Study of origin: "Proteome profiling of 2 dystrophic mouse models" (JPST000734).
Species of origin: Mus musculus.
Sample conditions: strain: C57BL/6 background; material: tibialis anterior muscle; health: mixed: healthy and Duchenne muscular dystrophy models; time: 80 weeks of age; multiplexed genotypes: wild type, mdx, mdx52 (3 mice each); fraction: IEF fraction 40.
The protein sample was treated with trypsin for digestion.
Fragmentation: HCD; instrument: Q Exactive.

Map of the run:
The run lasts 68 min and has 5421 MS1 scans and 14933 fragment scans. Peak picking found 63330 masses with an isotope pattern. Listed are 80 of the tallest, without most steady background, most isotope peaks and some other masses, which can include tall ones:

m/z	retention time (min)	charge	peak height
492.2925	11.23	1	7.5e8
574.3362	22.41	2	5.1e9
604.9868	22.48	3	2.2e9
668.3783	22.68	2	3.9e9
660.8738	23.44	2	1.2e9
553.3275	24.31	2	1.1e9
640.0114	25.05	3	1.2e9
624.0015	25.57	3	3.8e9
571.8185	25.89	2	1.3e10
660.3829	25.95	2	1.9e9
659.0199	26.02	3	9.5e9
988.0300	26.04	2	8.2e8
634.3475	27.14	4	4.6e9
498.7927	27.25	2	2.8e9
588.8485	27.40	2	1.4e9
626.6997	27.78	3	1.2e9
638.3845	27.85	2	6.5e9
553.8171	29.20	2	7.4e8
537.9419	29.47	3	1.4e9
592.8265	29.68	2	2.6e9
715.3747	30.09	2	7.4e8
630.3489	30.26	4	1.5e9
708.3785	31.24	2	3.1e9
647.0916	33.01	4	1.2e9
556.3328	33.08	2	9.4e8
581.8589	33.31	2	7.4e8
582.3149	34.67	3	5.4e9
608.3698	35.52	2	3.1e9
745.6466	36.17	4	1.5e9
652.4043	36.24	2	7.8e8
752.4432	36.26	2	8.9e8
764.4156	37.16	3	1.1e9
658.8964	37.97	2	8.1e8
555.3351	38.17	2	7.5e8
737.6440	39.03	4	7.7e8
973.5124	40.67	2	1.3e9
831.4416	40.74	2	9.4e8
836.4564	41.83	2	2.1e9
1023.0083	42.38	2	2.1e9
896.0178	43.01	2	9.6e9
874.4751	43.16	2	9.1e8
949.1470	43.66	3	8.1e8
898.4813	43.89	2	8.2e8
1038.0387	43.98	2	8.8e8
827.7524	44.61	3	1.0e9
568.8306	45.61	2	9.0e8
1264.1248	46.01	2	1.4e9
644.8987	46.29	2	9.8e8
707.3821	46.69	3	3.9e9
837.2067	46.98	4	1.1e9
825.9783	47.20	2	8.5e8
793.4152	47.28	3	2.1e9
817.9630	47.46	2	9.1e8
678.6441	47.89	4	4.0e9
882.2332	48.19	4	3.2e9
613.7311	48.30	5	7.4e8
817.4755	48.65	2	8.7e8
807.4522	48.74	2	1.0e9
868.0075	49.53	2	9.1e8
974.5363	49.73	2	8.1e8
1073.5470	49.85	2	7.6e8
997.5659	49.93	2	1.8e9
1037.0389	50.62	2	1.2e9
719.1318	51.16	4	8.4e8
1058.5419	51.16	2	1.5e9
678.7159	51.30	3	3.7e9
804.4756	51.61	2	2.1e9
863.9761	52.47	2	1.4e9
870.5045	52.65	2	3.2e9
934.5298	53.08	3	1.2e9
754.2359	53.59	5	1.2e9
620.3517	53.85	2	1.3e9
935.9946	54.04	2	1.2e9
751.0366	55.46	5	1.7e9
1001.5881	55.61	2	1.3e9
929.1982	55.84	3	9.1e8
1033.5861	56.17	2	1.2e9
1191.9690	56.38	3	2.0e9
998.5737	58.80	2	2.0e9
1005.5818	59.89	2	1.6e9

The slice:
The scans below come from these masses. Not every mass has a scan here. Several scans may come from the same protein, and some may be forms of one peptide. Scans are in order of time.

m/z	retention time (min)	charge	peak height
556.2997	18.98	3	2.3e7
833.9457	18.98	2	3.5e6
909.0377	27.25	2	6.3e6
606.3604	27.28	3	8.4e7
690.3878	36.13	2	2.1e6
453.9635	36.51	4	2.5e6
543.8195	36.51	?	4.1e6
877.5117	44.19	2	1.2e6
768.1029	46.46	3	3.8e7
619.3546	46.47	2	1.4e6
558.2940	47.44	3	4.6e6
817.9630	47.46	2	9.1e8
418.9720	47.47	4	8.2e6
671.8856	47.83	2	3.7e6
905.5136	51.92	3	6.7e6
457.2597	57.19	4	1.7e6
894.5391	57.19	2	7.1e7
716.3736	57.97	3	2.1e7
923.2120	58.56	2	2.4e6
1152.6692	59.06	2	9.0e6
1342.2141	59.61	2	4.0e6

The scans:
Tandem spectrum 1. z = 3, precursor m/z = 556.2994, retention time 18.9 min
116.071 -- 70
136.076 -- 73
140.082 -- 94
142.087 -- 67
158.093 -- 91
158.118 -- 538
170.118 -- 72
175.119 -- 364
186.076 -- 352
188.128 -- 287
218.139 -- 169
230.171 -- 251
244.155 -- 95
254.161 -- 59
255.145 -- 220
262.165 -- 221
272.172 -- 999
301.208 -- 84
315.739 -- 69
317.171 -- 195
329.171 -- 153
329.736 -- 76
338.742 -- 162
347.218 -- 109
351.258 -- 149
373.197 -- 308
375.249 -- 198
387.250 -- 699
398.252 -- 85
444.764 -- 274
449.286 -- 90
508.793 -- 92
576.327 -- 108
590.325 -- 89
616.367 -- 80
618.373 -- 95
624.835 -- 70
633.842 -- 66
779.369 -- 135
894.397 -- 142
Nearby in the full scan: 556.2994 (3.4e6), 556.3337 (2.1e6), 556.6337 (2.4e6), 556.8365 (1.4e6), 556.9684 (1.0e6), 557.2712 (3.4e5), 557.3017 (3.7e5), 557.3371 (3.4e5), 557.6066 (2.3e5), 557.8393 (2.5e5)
Interpretation: [+229.1629]-AK[+229.1629]N[+0.9840]DAGYSEPR
Confidence: near certain, 99%
Also possible: none
Protein: Titin (Ttn, A2ASS6)
Annotation:
| m/z | ion |
|---|---|
| 175.119 | y1 |
| 272.172 | y2 |
| 779.369 | y7 |
| 894.397 | y8 |
| 301.208 | b1 |
| 329.736 | b2 2+ |
| 387.250 | b3 2+ |
| 444.764 | b4 2+ |
| 508.793 | b6 2+ |
| 590.325 | b7 2+ |
| 633.842 | b8 2+ |
| 158.093 | y1-NH3 |
| 254.161 | y2-H2O |
| 255.145 | y2-NH3 |
| 624.835 | b8-H2O 2+ |
| 136.076 | immonium Y |
| 230.171 | tag ion |

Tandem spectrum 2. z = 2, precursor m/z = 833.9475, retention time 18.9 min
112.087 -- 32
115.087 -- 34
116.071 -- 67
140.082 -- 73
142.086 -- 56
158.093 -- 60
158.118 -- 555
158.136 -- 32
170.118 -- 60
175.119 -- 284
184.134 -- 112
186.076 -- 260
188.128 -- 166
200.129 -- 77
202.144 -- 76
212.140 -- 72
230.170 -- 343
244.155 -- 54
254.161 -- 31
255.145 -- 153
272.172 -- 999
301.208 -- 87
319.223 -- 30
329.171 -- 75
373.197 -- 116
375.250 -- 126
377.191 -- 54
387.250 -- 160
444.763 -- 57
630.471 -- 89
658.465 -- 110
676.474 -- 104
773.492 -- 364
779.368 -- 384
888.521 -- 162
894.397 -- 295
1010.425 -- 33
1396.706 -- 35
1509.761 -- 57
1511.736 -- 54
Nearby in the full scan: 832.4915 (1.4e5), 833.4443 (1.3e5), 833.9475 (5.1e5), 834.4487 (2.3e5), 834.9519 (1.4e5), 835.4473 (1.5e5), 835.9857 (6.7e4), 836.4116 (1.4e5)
Same neutral mass as scan 1, in a different charge state and at about the same time. Recurring here: scan 1's b1, y1, y2, y7 and y8.
Interpretation: [+229.1629]-AK[+229.1629]N[+0.9840]DAGYSEPR
Confidence: near certain, 99%
Also possible: none
Protein: Titin (Ttn, A2ASS6)
Annotation:
| m/z | ion |
|---|---|
| 175.119 | y1 |
| 272.172 | y2 |
| 779.368 | y7 |
| 894.397 | y8 |
| 301.208 | b1 |
| 658.465 | b2 |
| 773.492 | b3 |
| 888.521 | b4 |
| 158.093 | y1-NH3 |
| 254.161 | y2-H2O |
| 255.145 | y2-NH3 |
| 630.471 | a2 |
| 112.087 | immonium R-NH3 |
| 230.170 | tag ion |

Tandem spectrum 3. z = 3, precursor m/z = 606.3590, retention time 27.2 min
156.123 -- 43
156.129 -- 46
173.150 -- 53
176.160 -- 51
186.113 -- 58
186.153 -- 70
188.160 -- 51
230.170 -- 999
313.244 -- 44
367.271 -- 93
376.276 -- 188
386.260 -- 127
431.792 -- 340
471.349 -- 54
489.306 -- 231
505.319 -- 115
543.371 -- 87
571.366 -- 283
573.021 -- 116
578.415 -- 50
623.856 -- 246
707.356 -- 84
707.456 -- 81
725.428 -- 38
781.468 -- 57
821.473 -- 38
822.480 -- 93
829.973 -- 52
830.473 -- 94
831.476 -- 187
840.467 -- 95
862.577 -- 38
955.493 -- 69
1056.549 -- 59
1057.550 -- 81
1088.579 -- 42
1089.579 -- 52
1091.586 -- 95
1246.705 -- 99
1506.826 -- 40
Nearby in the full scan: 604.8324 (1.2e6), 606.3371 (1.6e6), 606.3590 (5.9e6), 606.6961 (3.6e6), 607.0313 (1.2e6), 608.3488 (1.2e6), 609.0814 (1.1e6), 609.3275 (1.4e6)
Interpretation: [+229.1629]-IK[+100.0160]PGDDEK[+229.1629]K[+229.1629]
Confidence: very likely, 90%
Also possible: none
Protein: Titin (Ttn, A2ASS6)
Annotation:
| m/z | ion |
|---|---|
| 376.276 | y1 |
| 367.271 | y2 2+ |
| 862.577 | y3 |
| 431.792 | y3 2+ |
| 489.306 | y4 2+ |
| 1246.705 | y7 |
| 623.856 | y7 2+ |
| 571.366 | b2 |
| 840.467 | b5 |
| 955.493 | b6 |
| 543.371 | a2 |
| 230.170 | tag ion |

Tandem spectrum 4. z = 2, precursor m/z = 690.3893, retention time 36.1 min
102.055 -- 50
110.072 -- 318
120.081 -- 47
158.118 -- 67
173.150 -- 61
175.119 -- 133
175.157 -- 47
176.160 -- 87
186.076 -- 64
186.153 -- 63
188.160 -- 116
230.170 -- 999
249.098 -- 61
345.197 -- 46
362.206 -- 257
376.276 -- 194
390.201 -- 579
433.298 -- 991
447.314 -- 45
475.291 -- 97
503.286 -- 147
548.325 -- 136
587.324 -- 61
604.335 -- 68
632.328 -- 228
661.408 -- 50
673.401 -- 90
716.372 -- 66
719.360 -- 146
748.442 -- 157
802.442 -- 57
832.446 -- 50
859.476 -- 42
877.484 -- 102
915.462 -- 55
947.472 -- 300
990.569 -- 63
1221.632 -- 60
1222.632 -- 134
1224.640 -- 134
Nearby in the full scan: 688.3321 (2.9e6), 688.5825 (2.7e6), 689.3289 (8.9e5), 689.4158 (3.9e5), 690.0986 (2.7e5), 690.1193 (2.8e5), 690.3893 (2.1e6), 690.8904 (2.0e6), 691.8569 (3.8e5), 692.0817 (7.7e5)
Interpretation: [+229.1629]-C[+57.0215]IESLDGK[+229.1629]
Confidence: very likely, 90%
Also possible: none
Protein: Dynein axonemal assembly factor 5 (Dnaaf5, B9EJR8)
Annotation:
| m/z | ion |
|---|---|
| 376.276 | y1 |
| 433.298 | y2 |
| 548.325 | y3 |
| 661.408 | y4 |
| 748.442 | y5 |
| 877.484 | y6 |
| 990.569 | y7 |
| 390.201 | b1 |
| 503.286 | b2 |
| 632.328 | b3 |
| 719.360 | b4 |
| 832.446 | b5 |
| 947.472 | b6 |
| 859.476 | y6-H2O |
| 362.206 | a1 |
| 475.291 | a2 |
| 604.335 | a3 |
| 102.055 | immonium E |
| 230.170 | tag ion |

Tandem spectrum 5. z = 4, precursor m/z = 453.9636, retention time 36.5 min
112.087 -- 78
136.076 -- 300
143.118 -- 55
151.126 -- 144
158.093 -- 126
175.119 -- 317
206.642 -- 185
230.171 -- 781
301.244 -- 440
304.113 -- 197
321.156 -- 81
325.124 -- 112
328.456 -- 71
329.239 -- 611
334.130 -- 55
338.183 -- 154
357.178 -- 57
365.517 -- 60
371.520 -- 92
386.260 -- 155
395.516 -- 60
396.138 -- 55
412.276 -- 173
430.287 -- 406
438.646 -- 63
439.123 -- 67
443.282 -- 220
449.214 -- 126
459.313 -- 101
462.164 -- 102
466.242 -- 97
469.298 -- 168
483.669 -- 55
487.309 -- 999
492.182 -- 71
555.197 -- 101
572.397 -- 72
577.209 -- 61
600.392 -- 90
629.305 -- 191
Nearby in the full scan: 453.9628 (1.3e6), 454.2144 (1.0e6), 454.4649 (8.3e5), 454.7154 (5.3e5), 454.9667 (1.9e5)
Interpretation: [+229.1629]-VTGLTENSDYQYR, carrying a calcium ion in place of two protons (+37.947 Da) at an undetermined site
Confidence: very likely, 90%
Also possible: none
Protein: Titin (Ttn, A2ASS6)
Annotation:
| m/z | ion |
|---|---|
| 175.119 | y1 |
| 338.183 | y2 |
| 466.242 | y3 |
| 629.305 | y4 |
| 492.182 | y7 2+ |
| 329.239 | b1 |
| 430.287 | b2 |
| 487.309 | b3 |
| 600.392 | b4 |
| 158.093 | y1-NH3 |
| 321.156 | y2-NH3 |
| 449.214 | y3-NH3 |
| 483.669 | y7-NH3 2+ |
| 412.276 | b2-H2O |
| 469.298 | b3-H2O |
| 301.244 | a1 |
| 459.313 | a3 |
| 572.397 | a4 |
| 112.087 | immonium R-NH3 |
| 136.076 | immonium Y |
| 230.171 | tag ion |

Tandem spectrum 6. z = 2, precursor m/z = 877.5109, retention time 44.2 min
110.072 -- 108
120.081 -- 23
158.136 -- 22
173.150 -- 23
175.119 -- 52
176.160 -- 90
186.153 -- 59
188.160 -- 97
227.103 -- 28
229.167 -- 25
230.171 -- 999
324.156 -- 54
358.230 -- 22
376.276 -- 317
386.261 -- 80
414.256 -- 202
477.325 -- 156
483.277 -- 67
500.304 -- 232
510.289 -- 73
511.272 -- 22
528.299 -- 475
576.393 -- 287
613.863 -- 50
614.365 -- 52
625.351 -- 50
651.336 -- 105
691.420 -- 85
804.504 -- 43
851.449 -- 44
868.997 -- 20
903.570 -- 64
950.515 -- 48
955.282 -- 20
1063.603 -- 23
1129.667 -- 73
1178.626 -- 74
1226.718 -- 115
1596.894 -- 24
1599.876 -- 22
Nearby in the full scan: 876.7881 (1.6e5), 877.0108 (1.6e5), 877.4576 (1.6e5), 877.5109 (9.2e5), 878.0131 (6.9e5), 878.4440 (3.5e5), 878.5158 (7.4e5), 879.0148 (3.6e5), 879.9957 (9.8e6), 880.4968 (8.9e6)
Interpretation: [+229.1629]-PSNPPEVLDVTK[+229.1629]
Confidence: near certain, 99%
Also possible: none
Protein: Titin (Ttn, A2ASS6)
Annotation:
| m/z | ion |
|---|---|
| 376.276 | y1 |
| 477.325 | y2 |
| 576.393 | y3 |
| 691.420 | y4 |
| 804.504 | y5 |
| 903.570 | y6 |
| 1129.667 | y8 |
| 1226.718 | y9 |
| 613.863 | y9 2+ |
| 414.256 | b2 |
| 528.299 | b3 |
| 625.351 | b4 |
| 851.449 | b6 |
| 950.515 | b7 |
| 1063.603 | b8 |
| 1178.626 | b9 |
| 510.289 | b3-H2O |
| 511.272 | b3-NH3 |
| 386.261 | a2 |
| 500.304 | a3 |
| 868.997 | prec-NH3 2+ |
| 227.103 | int. PE |
| 324.156 | int. PPE |
| 651.336 | int. PPEVLD |
| 230.171 | tag ion |
| 614.365 | y9 2+ 13C |

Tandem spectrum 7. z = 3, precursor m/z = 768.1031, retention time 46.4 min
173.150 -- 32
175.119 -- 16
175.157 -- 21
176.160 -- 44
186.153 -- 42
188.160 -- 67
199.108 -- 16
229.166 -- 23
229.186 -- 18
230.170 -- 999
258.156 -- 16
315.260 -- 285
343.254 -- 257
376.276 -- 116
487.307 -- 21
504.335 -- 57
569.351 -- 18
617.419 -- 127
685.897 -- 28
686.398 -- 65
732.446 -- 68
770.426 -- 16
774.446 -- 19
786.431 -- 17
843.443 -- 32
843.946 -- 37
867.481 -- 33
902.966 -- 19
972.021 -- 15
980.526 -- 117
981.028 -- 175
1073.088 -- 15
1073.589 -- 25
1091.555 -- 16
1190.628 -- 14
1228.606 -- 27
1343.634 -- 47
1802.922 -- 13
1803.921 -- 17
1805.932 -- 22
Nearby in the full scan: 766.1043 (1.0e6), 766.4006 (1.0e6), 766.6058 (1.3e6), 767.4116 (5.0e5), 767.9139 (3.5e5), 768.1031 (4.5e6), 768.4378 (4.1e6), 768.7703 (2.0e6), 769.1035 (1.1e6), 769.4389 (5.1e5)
Interpretation: [+229.1629]-IPEGEK[+229.1629]VD[-18.0106]FDDIQK[+229.1629]
Confidence: toss-up, 45%
Also possible: [+229.1629]-IPEGEK[+229.1629]VDFD[-18.0106]DIQK[+229.1629] (toss-up, 45%)
Protein: Troponin T, fast skeletal muscle (Tnnt3, Q9QZ47)
Annotation, taking the likeliest candidate:
| m/z | ion |
|---|---|
| 376.276 | y1 |
| 504.335 | y2 |
| 617.419 | y3 |
| 732.446 | y4 |
| 1091.555 | y7 |
| 1190.628 | y8 |
| 774.446 | y9 2+ |
| 867.481 | y11 2+ |
| 980.526 | y13 2+ |
| 343.254 | b1 |
| 569.351 | b3 |
| 843.443 | b11 2+ |
| 487.307 | y2-NH3 |
| 972.021 | y13-NH3 2+ |
| 315.260 | a1 |
| 770.426 | int. PEGEK[+229.1629] |
| 230.170 | tag ion |
| 843.946 | b11 2+ 13C |
| 981.028 | y13 2+ 13C |

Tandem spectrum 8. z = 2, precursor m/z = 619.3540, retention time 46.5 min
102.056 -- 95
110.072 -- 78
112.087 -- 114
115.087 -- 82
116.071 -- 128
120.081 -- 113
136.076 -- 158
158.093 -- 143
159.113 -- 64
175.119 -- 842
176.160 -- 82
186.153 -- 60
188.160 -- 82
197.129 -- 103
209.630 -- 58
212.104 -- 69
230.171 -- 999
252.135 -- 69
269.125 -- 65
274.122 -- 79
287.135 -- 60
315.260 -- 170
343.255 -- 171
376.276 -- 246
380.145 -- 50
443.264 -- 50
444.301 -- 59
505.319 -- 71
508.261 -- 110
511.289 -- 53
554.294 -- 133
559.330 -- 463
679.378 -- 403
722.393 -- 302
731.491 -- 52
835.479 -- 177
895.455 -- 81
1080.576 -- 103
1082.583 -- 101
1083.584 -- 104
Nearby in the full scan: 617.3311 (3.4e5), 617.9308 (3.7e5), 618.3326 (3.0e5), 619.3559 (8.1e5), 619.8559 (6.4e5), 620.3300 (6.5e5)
Interpretation: [+229.1629]-ITDYLVER
Confidence: near certain, 99%
Also possible: none
Protein: Titin (Ttn, A2ASS6)
Annotation:
| m/z | ion |
|---|---|
| 175.119 | y1 |
| 679.378 | y5 |
| 895.455 | y7 |
| 343.255 | b1 |
| 444.301 | b2 |
| 559.330 | b3 |
| 722.393 | b4 |
| 835.479 | b5 |
| 158.093 | y1-NH3 |
| 287.135 | y2-NH3 |
| 315.260 | a1 |
| 380.145 | int. TDY |
| 102.056 | immonium E |
| 112.087 | immonium R-NH3 |
| 136.076 | immonium Y |
| 230.171 | tag ion |

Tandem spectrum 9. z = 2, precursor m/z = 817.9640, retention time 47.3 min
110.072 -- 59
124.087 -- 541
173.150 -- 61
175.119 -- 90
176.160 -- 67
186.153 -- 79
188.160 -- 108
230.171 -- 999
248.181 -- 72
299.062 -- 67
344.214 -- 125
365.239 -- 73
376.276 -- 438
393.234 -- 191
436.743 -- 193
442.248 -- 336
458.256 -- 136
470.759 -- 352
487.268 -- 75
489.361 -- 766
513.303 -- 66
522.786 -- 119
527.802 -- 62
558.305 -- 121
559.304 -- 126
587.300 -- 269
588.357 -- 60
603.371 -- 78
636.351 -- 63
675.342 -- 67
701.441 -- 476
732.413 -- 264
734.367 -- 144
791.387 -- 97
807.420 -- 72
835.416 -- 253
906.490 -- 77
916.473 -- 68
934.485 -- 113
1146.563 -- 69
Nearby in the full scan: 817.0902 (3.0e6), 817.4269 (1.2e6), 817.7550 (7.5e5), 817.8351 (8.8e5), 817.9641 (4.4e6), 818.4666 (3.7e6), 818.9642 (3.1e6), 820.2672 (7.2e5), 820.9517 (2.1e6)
Interpretation: [+229.1629]-NNEFTVPDLK[+229.1629]
Confidence: near certain, 99%
Also possible: none
Protein: Titin (Ttn, A2ASS6)
Annotation:
| m/z | ion |
|---|---|
| 376.276 | y1 |
| 489.361 | y2 |
| 701.441 | y4 |
| 344.214 | b1 |
| 458.256 | b2 |
| 587.300 | b3 |
| 734.367 | b4 |
| 835.416 | b5 |
| 934.485 | b6 |
| 1146.563 | b8 |
| 916.473 | b6-H2O |
| 559.304 | a3 |
| 807.420 | a5 |
| 906.490 | a6 |
| 230.171 | tag ion |

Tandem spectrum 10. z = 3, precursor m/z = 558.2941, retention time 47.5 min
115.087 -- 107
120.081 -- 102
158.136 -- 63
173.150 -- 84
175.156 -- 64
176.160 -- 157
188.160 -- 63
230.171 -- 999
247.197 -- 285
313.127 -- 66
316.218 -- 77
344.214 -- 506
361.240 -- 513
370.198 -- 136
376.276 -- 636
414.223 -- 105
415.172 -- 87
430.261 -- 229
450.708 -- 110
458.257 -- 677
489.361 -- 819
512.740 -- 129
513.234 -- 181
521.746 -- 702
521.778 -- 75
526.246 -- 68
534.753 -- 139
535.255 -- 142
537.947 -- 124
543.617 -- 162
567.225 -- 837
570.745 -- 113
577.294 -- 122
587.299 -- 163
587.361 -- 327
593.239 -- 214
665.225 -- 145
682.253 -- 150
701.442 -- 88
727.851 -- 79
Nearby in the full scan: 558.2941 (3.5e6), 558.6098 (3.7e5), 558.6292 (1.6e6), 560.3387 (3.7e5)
Relative to scan 9, this peptide measures about 37.95 Da heavier. Shared peaks include that scan's b1, b2, b3, y1 and y2.
Interpretation: [+229.1629]-NNEFTVPDLK[+229.1629] plus a calcium ion in place of two protons (+37.947 Da), site not determined
Confidence: very likely, 90%
Also possible: none
Protein: Titin (Ttn, A2ASS6)
Annotation:
| m/z | ion |
|---|---|
| 376.276 | y1 |
| 489.361 | y2 |
| 370.198 | y4 2+ |
| 344.214 | b1 |
| 458.257 | b2 |
| 587.299 | b3 |
| 316.218 | a1 |
| 430.261 | a2 |
| 120.081 | immonium F |
| 230.171 | tag ion |

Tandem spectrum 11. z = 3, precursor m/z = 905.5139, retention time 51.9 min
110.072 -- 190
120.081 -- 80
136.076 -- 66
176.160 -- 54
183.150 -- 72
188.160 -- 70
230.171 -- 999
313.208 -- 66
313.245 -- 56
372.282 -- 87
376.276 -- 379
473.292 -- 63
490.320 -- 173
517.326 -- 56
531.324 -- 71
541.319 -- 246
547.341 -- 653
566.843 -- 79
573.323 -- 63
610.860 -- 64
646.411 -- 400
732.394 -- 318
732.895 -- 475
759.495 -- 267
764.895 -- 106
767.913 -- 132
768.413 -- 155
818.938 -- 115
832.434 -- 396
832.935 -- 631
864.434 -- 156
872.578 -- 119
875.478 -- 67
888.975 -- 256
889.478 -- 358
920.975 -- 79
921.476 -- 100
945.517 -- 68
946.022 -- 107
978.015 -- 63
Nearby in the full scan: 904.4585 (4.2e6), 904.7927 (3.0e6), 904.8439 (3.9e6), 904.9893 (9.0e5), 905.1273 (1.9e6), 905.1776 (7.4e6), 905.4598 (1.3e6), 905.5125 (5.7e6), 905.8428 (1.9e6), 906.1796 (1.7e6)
Interpretation: [+229.1629]-M[+15.9949]IDK[+229.1629]YASEDAELLLVGNK[+229.1629] picked at isotope +2
Confidence: very likely, 90%
Also possible: none
Protein: Ras-related protein Rab-12 (Rab12, P35283)
Annotation:
| m/z | ion |
|---|---|
| 376.276 | y1 |
| 490.320 | y2 |
| 547.341 | y3 |
| 646.411 | y4 |
| 759.495 | y5 |
| 872.578 | y6 |
| 864.434 | b11 2+ |
| 920.975 | b12 2+ |
| 473.292 | y2-NH3 |
| 541.319 | b3-CH4SO |
| 136.076 | immonium Y |
| 230.171 | tag ion |
| 921.476 | b12 2+ 13C |

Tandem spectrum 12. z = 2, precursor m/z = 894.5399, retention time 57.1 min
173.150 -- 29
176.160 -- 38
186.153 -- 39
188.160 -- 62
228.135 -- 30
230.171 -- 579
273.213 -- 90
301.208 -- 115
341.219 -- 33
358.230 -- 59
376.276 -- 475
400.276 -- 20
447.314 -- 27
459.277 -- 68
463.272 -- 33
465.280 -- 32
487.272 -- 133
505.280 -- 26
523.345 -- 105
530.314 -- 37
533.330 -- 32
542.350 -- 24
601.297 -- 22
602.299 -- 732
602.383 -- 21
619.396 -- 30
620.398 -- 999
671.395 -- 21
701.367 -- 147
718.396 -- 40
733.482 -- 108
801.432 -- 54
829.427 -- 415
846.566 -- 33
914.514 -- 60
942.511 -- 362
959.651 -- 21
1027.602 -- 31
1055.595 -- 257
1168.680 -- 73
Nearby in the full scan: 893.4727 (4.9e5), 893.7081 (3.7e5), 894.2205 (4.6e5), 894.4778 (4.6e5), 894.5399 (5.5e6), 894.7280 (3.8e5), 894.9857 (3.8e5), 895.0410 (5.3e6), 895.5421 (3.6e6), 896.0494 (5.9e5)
Interpretation: [+229.1629]-AGEDVQLLIPFK[+229.1629]
Confidence: near certain, 99%
Also possible: none
Protein: Titin (Ttn, A2ASS6)
Annotation:
| m/z | ion |
|---|---|
| 376.276 | y1 |
| 523.345 | y2 |
| 620.398 | y3 |
| 733.482 | y4 |
| 846.566 | y5 |
| 959.651 | y6 |
| 301.208 | b1 |
| 358.230 | b2 |
| 487.272 | b3 |
| 602.299 | b4 |
| 701.367 | b5 |
| 829.427 | b6 |
| 942.511 | b7 |
| 1055.595 | b8 |
| 1168.680 | b9 |
| 602.383 | y3-H2O |
| 273.213 | a1 |
| 459.277 | a3 |
| 801.432 | a6 |
| 914.514 | a7 |
| 1027.602 | a8 |
| 228.135 | int. VQ |
| 341.219 | int. VQL |
| 230.171 | tag ion |

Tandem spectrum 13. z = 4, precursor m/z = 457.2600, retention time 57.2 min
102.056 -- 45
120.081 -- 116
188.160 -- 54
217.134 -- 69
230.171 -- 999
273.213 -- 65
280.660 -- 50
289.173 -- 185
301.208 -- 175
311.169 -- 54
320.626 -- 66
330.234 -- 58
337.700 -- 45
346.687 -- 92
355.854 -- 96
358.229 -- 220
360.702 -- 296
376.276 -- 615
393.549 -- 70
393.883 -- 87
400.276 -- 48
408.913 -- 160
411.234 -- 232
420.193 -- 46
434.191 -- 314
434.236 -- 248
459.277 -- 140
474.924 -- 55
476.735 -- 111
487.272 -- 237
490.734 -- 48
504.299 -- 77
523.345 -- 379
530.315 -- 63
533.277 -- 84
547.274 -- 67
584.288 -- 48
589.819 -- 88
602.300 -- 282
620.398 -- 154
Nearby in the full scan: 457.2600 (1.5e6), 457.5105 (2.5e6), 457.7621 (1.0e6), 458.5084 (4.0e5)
Compared with scan 12, this peptide measures about 37.95 Da heavier. Recurring here: that scan's b1, b2, b3, y1, y2 and y3.
Interpretation: [+229.1629]-AGEDVQLLIPFK[+229.1629] with a calcium ion in place of two protons (+37.947 Da); the site is not settled
Confidence: very likely, 90%
Also possible: none
Protein: Titin (Ttn, A2ASS6)
Annotation:
| m/z | ion |
|---|---|
| 376.276 | y1 |
| 523.345 | y2 |
| 620.398 | y3 |
| 301.208 | b1 |
| 358.229 | b2 |
| 487.272 | b3 |
| 273.213 | a1 |
| 330.234 | a2 |
| 459.277 | a3 |
| 102.056 | immonium E |
| 120.081 | immonium F |
| 230.171 | tag ion |

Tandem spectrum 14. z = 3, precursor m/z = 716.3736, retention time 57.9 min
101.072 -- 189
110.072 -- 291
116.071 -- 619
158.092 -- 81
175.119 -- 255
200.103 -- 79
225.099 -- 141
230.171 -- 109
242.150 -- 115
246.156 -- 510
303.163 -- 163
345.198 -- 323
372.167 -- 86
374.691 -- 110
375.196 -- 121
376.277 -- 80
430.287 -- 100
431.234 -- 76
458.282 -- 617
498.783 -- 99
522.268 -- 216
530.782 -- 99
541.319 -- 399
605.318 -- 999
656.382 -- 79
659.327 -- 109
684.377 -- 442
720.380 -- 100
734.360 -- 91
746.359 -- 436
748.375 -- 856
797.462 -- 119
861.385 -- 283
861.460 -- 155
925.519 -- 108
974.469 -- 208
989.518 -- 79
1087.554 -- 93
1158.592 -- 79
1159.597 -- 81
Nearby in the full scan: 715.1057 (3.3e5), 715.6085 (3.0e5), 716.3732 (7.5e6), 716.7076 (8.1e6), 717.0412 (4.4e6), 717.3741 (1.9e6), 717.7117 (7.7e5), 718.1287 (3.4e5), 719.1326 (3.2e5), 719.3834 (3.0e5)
Interpretation: [+229.1629]-DLM[+15.9949]E[+14.0157]LQALIDSHFEAR
Confidence: very likely, 90%
Also possible: none
Protein: Troponin T, fast skeletal muscle (Tnnt3, Q9QZ47)
Annotation:
| m/z | ion |
|---|---|
| 175.119 | y1 |
| 246.156 | y2 |
| 375.196 | y3 |
| 522.268 | y4 |
| 659.327 | y5 |
| 746.359 | y6 |
| 861.385 | y7 |
| 974.469 | y8 |
| 1087.554 | y9 |
| 1158.592 | y10 |
| 345.198 | b1 |
| 458.282 | b2 |
| 605.318 | b3 |
| 748.375 | b4 |
| 861.460 | b5 |
| 989.518 | b6 |
| 158.092 | y1-NH3 |
| 541.319 | b3-CH4SO |
| 684.377 | b4-CH4SO |
| 797.462 | b5-CH4SO |
| 925.519 | b6-CH4SO |
| 430.287 | a2 |
| 720.380 | a4 |
| 200.103 | int. QA |
| 225.099 | int. SH |
| 242.150 | int. LQ |
| 372.167 | int. SHF |
| 101.072 | immonium Q |
| 110.072 | immonium H |
| 230.171 | tag ion |
| 1159.597 | y10 13C |

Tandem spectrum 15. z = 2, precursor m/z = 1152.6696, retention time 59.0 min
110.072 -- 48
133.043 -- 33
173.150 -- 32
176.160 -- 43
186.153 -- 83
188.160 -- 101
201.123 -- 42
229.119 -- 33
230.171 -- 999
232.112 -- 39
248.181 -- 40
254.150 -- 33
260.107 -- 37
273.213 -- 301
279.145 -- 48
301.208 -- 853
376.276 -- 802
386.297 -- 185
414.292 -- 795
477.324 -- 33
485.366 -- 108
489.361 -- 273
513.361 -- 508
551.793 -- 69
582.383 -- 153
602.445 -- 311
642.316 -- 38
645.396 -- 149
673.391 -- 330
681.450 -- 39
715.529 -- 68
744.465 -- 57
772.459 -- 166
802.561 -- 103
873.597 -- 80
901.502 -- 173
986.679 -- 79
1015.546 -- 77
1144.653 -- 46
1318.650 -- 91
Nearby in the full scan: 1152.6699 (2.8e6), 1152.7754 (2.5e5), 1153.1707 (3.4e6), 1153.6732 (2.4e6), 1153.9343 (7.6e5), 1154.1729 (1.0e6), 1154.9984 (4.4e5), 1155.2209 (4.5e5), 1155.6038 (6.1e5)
Interpretation: [+229.1629]-ALVC[+57.0215]VENSTDLASILIK[+229.1629]
Confidence: near certain, 99%
Also possible: none
Protein: Titin (Ttn, A2ASS6)
Annotation:
| m/z | ion |
|---|---|
| 376.276 | y1 |
| 489.361 | y2 |
| 602.445 | y3 |
| 715.529 | y4 |
| 802.561 | y5 |
| 873.597 | y6 |
| 986.679 | y7 |
| 645.396 | y10 2+ |
| 301.208 | b1 |
| 414.292 | b2 |
| 513.361 | b3 |
| 673.391 | b4 |
| 772.459 | b5 |
| 901.502 | b6 |
| 1015.546 | b7 |
| 1318.650 | b10 |
| 273.213 | a1 |
| 386.297 | a2 |
| 485.366 | a3 |
| 744.465 | a5 |
| 201.123 | int. SI |
| 229.119 | int. VE |
| 232.112 | int. VC[+57.0215]-CO |
| 260.107 | int. VC[+57.0215] |
| 133.043 | immonium C(cam) |
| 230.171 | tag ion |

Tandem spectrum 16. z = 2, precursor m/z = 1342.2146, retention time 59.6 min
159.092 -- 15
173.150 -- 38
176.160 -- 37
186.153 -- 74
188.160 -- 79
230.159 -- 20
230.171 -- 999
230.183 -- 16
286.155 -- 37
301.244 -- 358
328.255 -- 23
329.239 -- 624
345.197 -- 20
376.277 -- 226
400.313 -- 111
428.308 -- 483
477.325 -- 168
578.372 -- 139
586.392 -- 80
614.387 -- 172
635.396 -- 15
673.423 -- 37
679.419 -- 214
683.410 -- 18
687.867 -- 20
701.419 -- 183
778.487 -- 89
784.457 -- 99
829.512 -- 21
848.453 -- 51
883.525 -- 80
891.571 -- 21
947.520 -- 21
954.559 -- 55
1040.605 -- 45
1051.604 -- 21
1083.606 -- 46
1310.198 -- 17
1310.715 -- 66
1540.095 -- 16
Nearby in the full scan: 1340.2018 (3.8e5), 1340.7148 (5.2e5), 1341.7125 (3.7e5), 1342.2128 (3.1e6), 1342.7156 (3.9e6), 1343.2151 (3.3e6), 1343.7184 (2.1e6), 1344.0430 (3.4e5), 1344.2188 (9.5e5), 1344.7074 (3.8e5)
Interpretation: [+229.1629]-VVWSM[+15.9949]VAENLEEC[+57.0215]IVTTTK[+229.1629]
Confidence: near certain, 99%
Also possible: none
Protein: Titin (Ttn, A2ASS6)
Annotation:
| m/z | ion |
|---|---|
| 376.277 | y1 |
| 477.325 | y2 |
| 578.372 | y3 |
| 679.419 | y4 |
| 778.487 | y5 |
| 891.571 | y6 |
| 1051.604 | y7 |
| 329.239 | b1 |
| 428.308 | b2 |
| 614.387 | b3 |
| 701.419 | b4 |
| 848.453 | b5 |
| 947.520 | b6 |
| 683.410 | b4-H2O |
| 784.457 | b5-CH4SO |
| 883.525 | b6-CH4SO |
| 954.559 | b7-CH4SO |
| 1083.606 | b8-CH4SO |
| 301.244 | a1 |
| 400.313 | a2 |
| 586.392 | a3 |
| 673.423 | a4 |
| 286.155 | int. VW |
| 159.092 | immonium W |
| 230.171 | tag ion |

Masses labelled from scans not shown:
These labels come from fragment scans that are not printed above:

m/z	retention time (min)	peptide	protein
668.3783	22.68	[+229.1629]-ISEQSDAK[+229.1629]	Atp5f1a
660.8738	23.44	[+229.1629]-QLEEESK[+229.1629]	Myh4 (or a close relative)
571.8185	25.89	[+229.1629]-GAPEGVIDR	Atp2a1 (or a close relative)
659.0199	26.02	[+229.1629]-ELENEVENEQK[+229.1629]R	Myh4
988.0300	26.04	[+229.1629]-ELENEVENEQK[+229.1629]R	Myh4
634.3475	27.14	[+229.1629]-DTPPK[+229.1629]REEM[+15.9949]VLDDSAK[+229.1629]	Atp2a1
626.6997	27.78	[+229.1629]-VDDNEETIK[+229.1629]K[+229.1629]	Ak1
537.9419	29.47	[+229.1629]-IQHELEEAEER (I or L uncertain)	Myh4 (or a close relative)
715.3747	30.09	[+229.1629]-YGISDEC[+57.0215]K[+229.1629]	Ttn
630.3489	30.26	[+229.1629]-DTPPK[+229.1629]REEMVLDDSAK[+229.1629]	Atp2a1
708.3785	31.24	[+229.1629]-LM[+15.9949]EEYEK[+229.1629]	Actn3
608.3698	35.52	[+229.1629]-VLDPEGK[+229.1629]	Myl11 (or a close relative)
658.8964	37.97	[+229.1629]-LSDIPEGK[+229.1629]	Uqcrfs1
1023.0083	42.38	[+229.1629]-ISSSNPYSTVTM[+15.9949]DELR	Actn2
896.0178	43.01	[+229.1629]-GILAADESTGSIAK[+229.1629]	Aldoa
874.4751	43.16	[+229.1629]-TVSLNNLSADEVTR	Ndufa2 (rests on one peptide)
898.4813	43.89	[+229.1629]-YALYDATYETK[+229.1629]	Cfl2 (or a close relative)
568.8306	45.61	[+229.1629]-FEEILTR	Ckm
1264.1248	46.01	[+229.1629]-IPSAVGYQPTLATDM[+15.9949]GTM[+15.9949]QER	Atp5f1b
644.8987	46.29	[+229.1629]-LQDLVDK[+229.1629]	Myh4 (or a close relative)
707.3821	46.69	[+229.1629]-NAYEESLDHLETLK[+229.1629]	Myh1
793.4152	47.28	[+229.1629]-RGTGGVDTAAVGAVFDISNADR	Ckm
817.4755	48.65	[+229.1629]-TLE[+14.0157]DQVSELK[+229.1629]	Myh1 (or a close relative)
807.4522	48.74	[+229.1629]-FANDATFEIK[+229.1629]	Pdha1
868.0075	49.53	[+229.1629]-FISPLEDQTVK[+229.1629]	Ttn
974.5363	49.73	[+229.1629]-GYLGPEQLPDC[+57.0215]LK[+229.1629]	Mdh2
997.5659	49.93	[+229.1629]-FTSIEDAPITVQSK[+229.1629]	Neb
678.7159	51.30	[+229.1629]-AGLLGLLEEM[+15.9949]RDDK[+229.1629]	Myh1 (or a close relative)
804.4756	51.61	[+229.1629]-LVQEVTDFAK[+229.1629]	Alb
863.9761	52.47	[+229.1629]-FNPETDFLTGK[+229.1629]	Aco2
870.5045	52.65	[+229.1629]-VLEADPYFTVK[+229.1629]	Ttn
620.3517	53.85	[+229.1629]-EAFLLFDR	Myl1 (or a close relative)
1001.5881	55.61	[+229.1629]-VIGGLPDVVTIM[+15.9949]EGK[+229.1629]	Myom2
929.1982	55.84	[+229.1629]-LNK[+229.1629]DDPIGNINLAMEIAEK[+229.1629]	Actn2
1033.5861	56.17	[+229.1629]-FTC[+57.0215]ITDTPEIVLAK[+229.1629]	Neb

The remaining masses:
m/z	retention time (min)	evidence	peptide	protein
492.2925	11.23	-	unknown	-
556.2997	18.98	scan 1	[+229.1629]-AK[+229.1629]N[+0.9840]DAGYSEPR	Ttn
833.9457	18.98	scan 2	[+229.1629]-AK[+229.1629]N[+0.9840]DAGYSEPR	Ttn
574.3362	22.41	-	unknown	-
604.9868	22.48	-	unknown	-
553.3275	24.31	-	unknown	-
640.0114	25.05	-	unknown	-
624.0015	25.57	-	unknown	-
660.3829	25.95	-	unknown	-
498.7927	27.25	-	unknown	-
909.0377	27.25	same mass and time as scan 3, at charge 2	[+229.1629]-IK[+100.0160]PGDDEK[+229.1629]K[+229.1629]	Ttn
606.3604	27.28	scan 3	[+229.1629]-IK[+100.0160]PGDDEK[+229.1629]K[+229.1629]	Ttn
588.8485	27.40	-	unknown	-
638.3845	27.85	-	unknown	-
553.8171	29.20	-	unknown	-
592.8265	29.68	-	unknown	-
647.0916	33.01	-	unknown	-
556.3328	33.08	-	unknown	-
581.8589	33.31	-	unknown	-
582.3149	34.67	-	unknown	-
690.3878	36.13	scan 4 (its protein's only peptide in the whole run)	[+229.1629]-C[+57.0215]IESLDGK[+229.1629]	Dnaaf5 (rests on one peptide)
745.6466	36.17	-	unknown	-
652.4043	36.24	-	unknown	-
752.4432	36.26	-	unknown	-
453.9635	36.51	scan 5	[+229.1629]-VTGLTENSDYQYR with a calcium ion in place of two protons (+37.947 Da) (unlocalised)	Ttn
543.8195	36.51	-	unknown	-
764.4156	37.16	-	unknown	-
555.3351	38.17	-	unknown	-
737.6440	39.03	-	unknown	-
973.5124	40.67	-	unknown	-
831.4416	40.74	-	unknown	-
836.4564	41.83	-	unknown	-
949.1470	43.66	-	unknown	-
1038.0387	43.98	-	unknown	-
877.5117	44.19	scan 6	[+229.1629]-PSNPPEVLDVTK[+229.1629]	Ttn
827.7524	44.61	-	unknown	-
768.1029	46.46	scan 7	[+229.1629]-IPEGEK[+229.1629]VD[-18.0106]FDDIQK[+229.1629] (site uncertain)	Tnnt3
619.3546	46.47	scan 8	[+229.1629]-ITDYLVER	Ttn
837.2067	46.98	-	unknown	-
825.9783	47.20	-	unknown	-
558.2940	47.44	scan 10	[+229.1629]-NNEFTVPDLK[+229.1629] + a calcium ion in place of two protons (+37.947 Da) (site open)	Ttn
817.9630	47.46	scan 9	[+229.1629]-NNEFTVPDLK[+229.1629]	Ttn
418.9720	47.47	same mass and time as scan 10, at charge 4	[+229.1629]-NNEFTVPDLK[+229.1629] plus a calcium ion in place of two protons (+37.947 Da), site not determined	Ttn
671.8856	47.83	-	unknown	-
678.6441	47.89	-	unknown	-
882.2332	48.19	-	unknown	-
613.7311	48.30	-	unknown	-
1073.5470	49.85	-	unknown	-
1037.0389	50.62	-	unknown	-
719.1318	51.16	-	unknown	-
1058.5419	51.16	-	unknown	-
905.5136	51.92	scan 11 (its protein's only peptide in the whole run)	[+229.1629]-M[+15.9949]IDK[+229.1629]YASEDAELLLVGNK[+229.1629] picked at isotope +2	Rab12 (rests on one peptide)
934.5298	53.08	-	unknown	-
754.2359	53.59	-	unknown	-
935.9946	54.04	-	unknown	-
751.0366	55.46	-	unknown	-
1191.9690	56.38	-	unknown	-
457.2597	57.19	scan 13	[+229.1629]-AGEDVQLLIPFK[+229.1629] and a calcium ion in place of two protons (+37.947 Da), position not fixed by the fragments	Ttn
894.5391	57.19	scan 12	[+229.1629]-AGEDVQLLIPFK[+229.1629]	Ttn
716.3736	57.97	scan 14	[+229.1629]-DLM[+15.9949]E[+14.0157]LQALIDSHFEAR	Tnnt3
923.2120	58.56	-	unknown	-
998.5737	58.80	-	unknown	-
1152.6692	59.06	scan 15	[+229.1629]-ALVC[+57.0215]VENSTDLASILIK[+229.1629]	Ttn
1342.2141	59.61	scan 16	[+229.1629]-VVWSM[+15.9949]VAENLEEC[+57.0215]IVTTTK[+229.1629]	Ttn
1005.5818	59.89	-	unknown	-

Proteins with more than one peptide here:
- Scans 1, 2, 3, 5, 6, 8, 9, 10, 12, 13, 15 and 16: 9 peptides of Titin (Ttn, A2ASS6). These scans cover residues 28706-28722, 28800-28818, 28916-28928, 29074-29085, 29283-29290, 30409-30419, 31188-31197, 32121-32132 and 33518-33526 of its 35213 residues.
- Scans 7 and 14: 2 peptides of Troponin T, fast skeletal muscle (Tnnt3, Q9QZ47). These scans cover residues 62-75 and 81-96 of its 272 residues.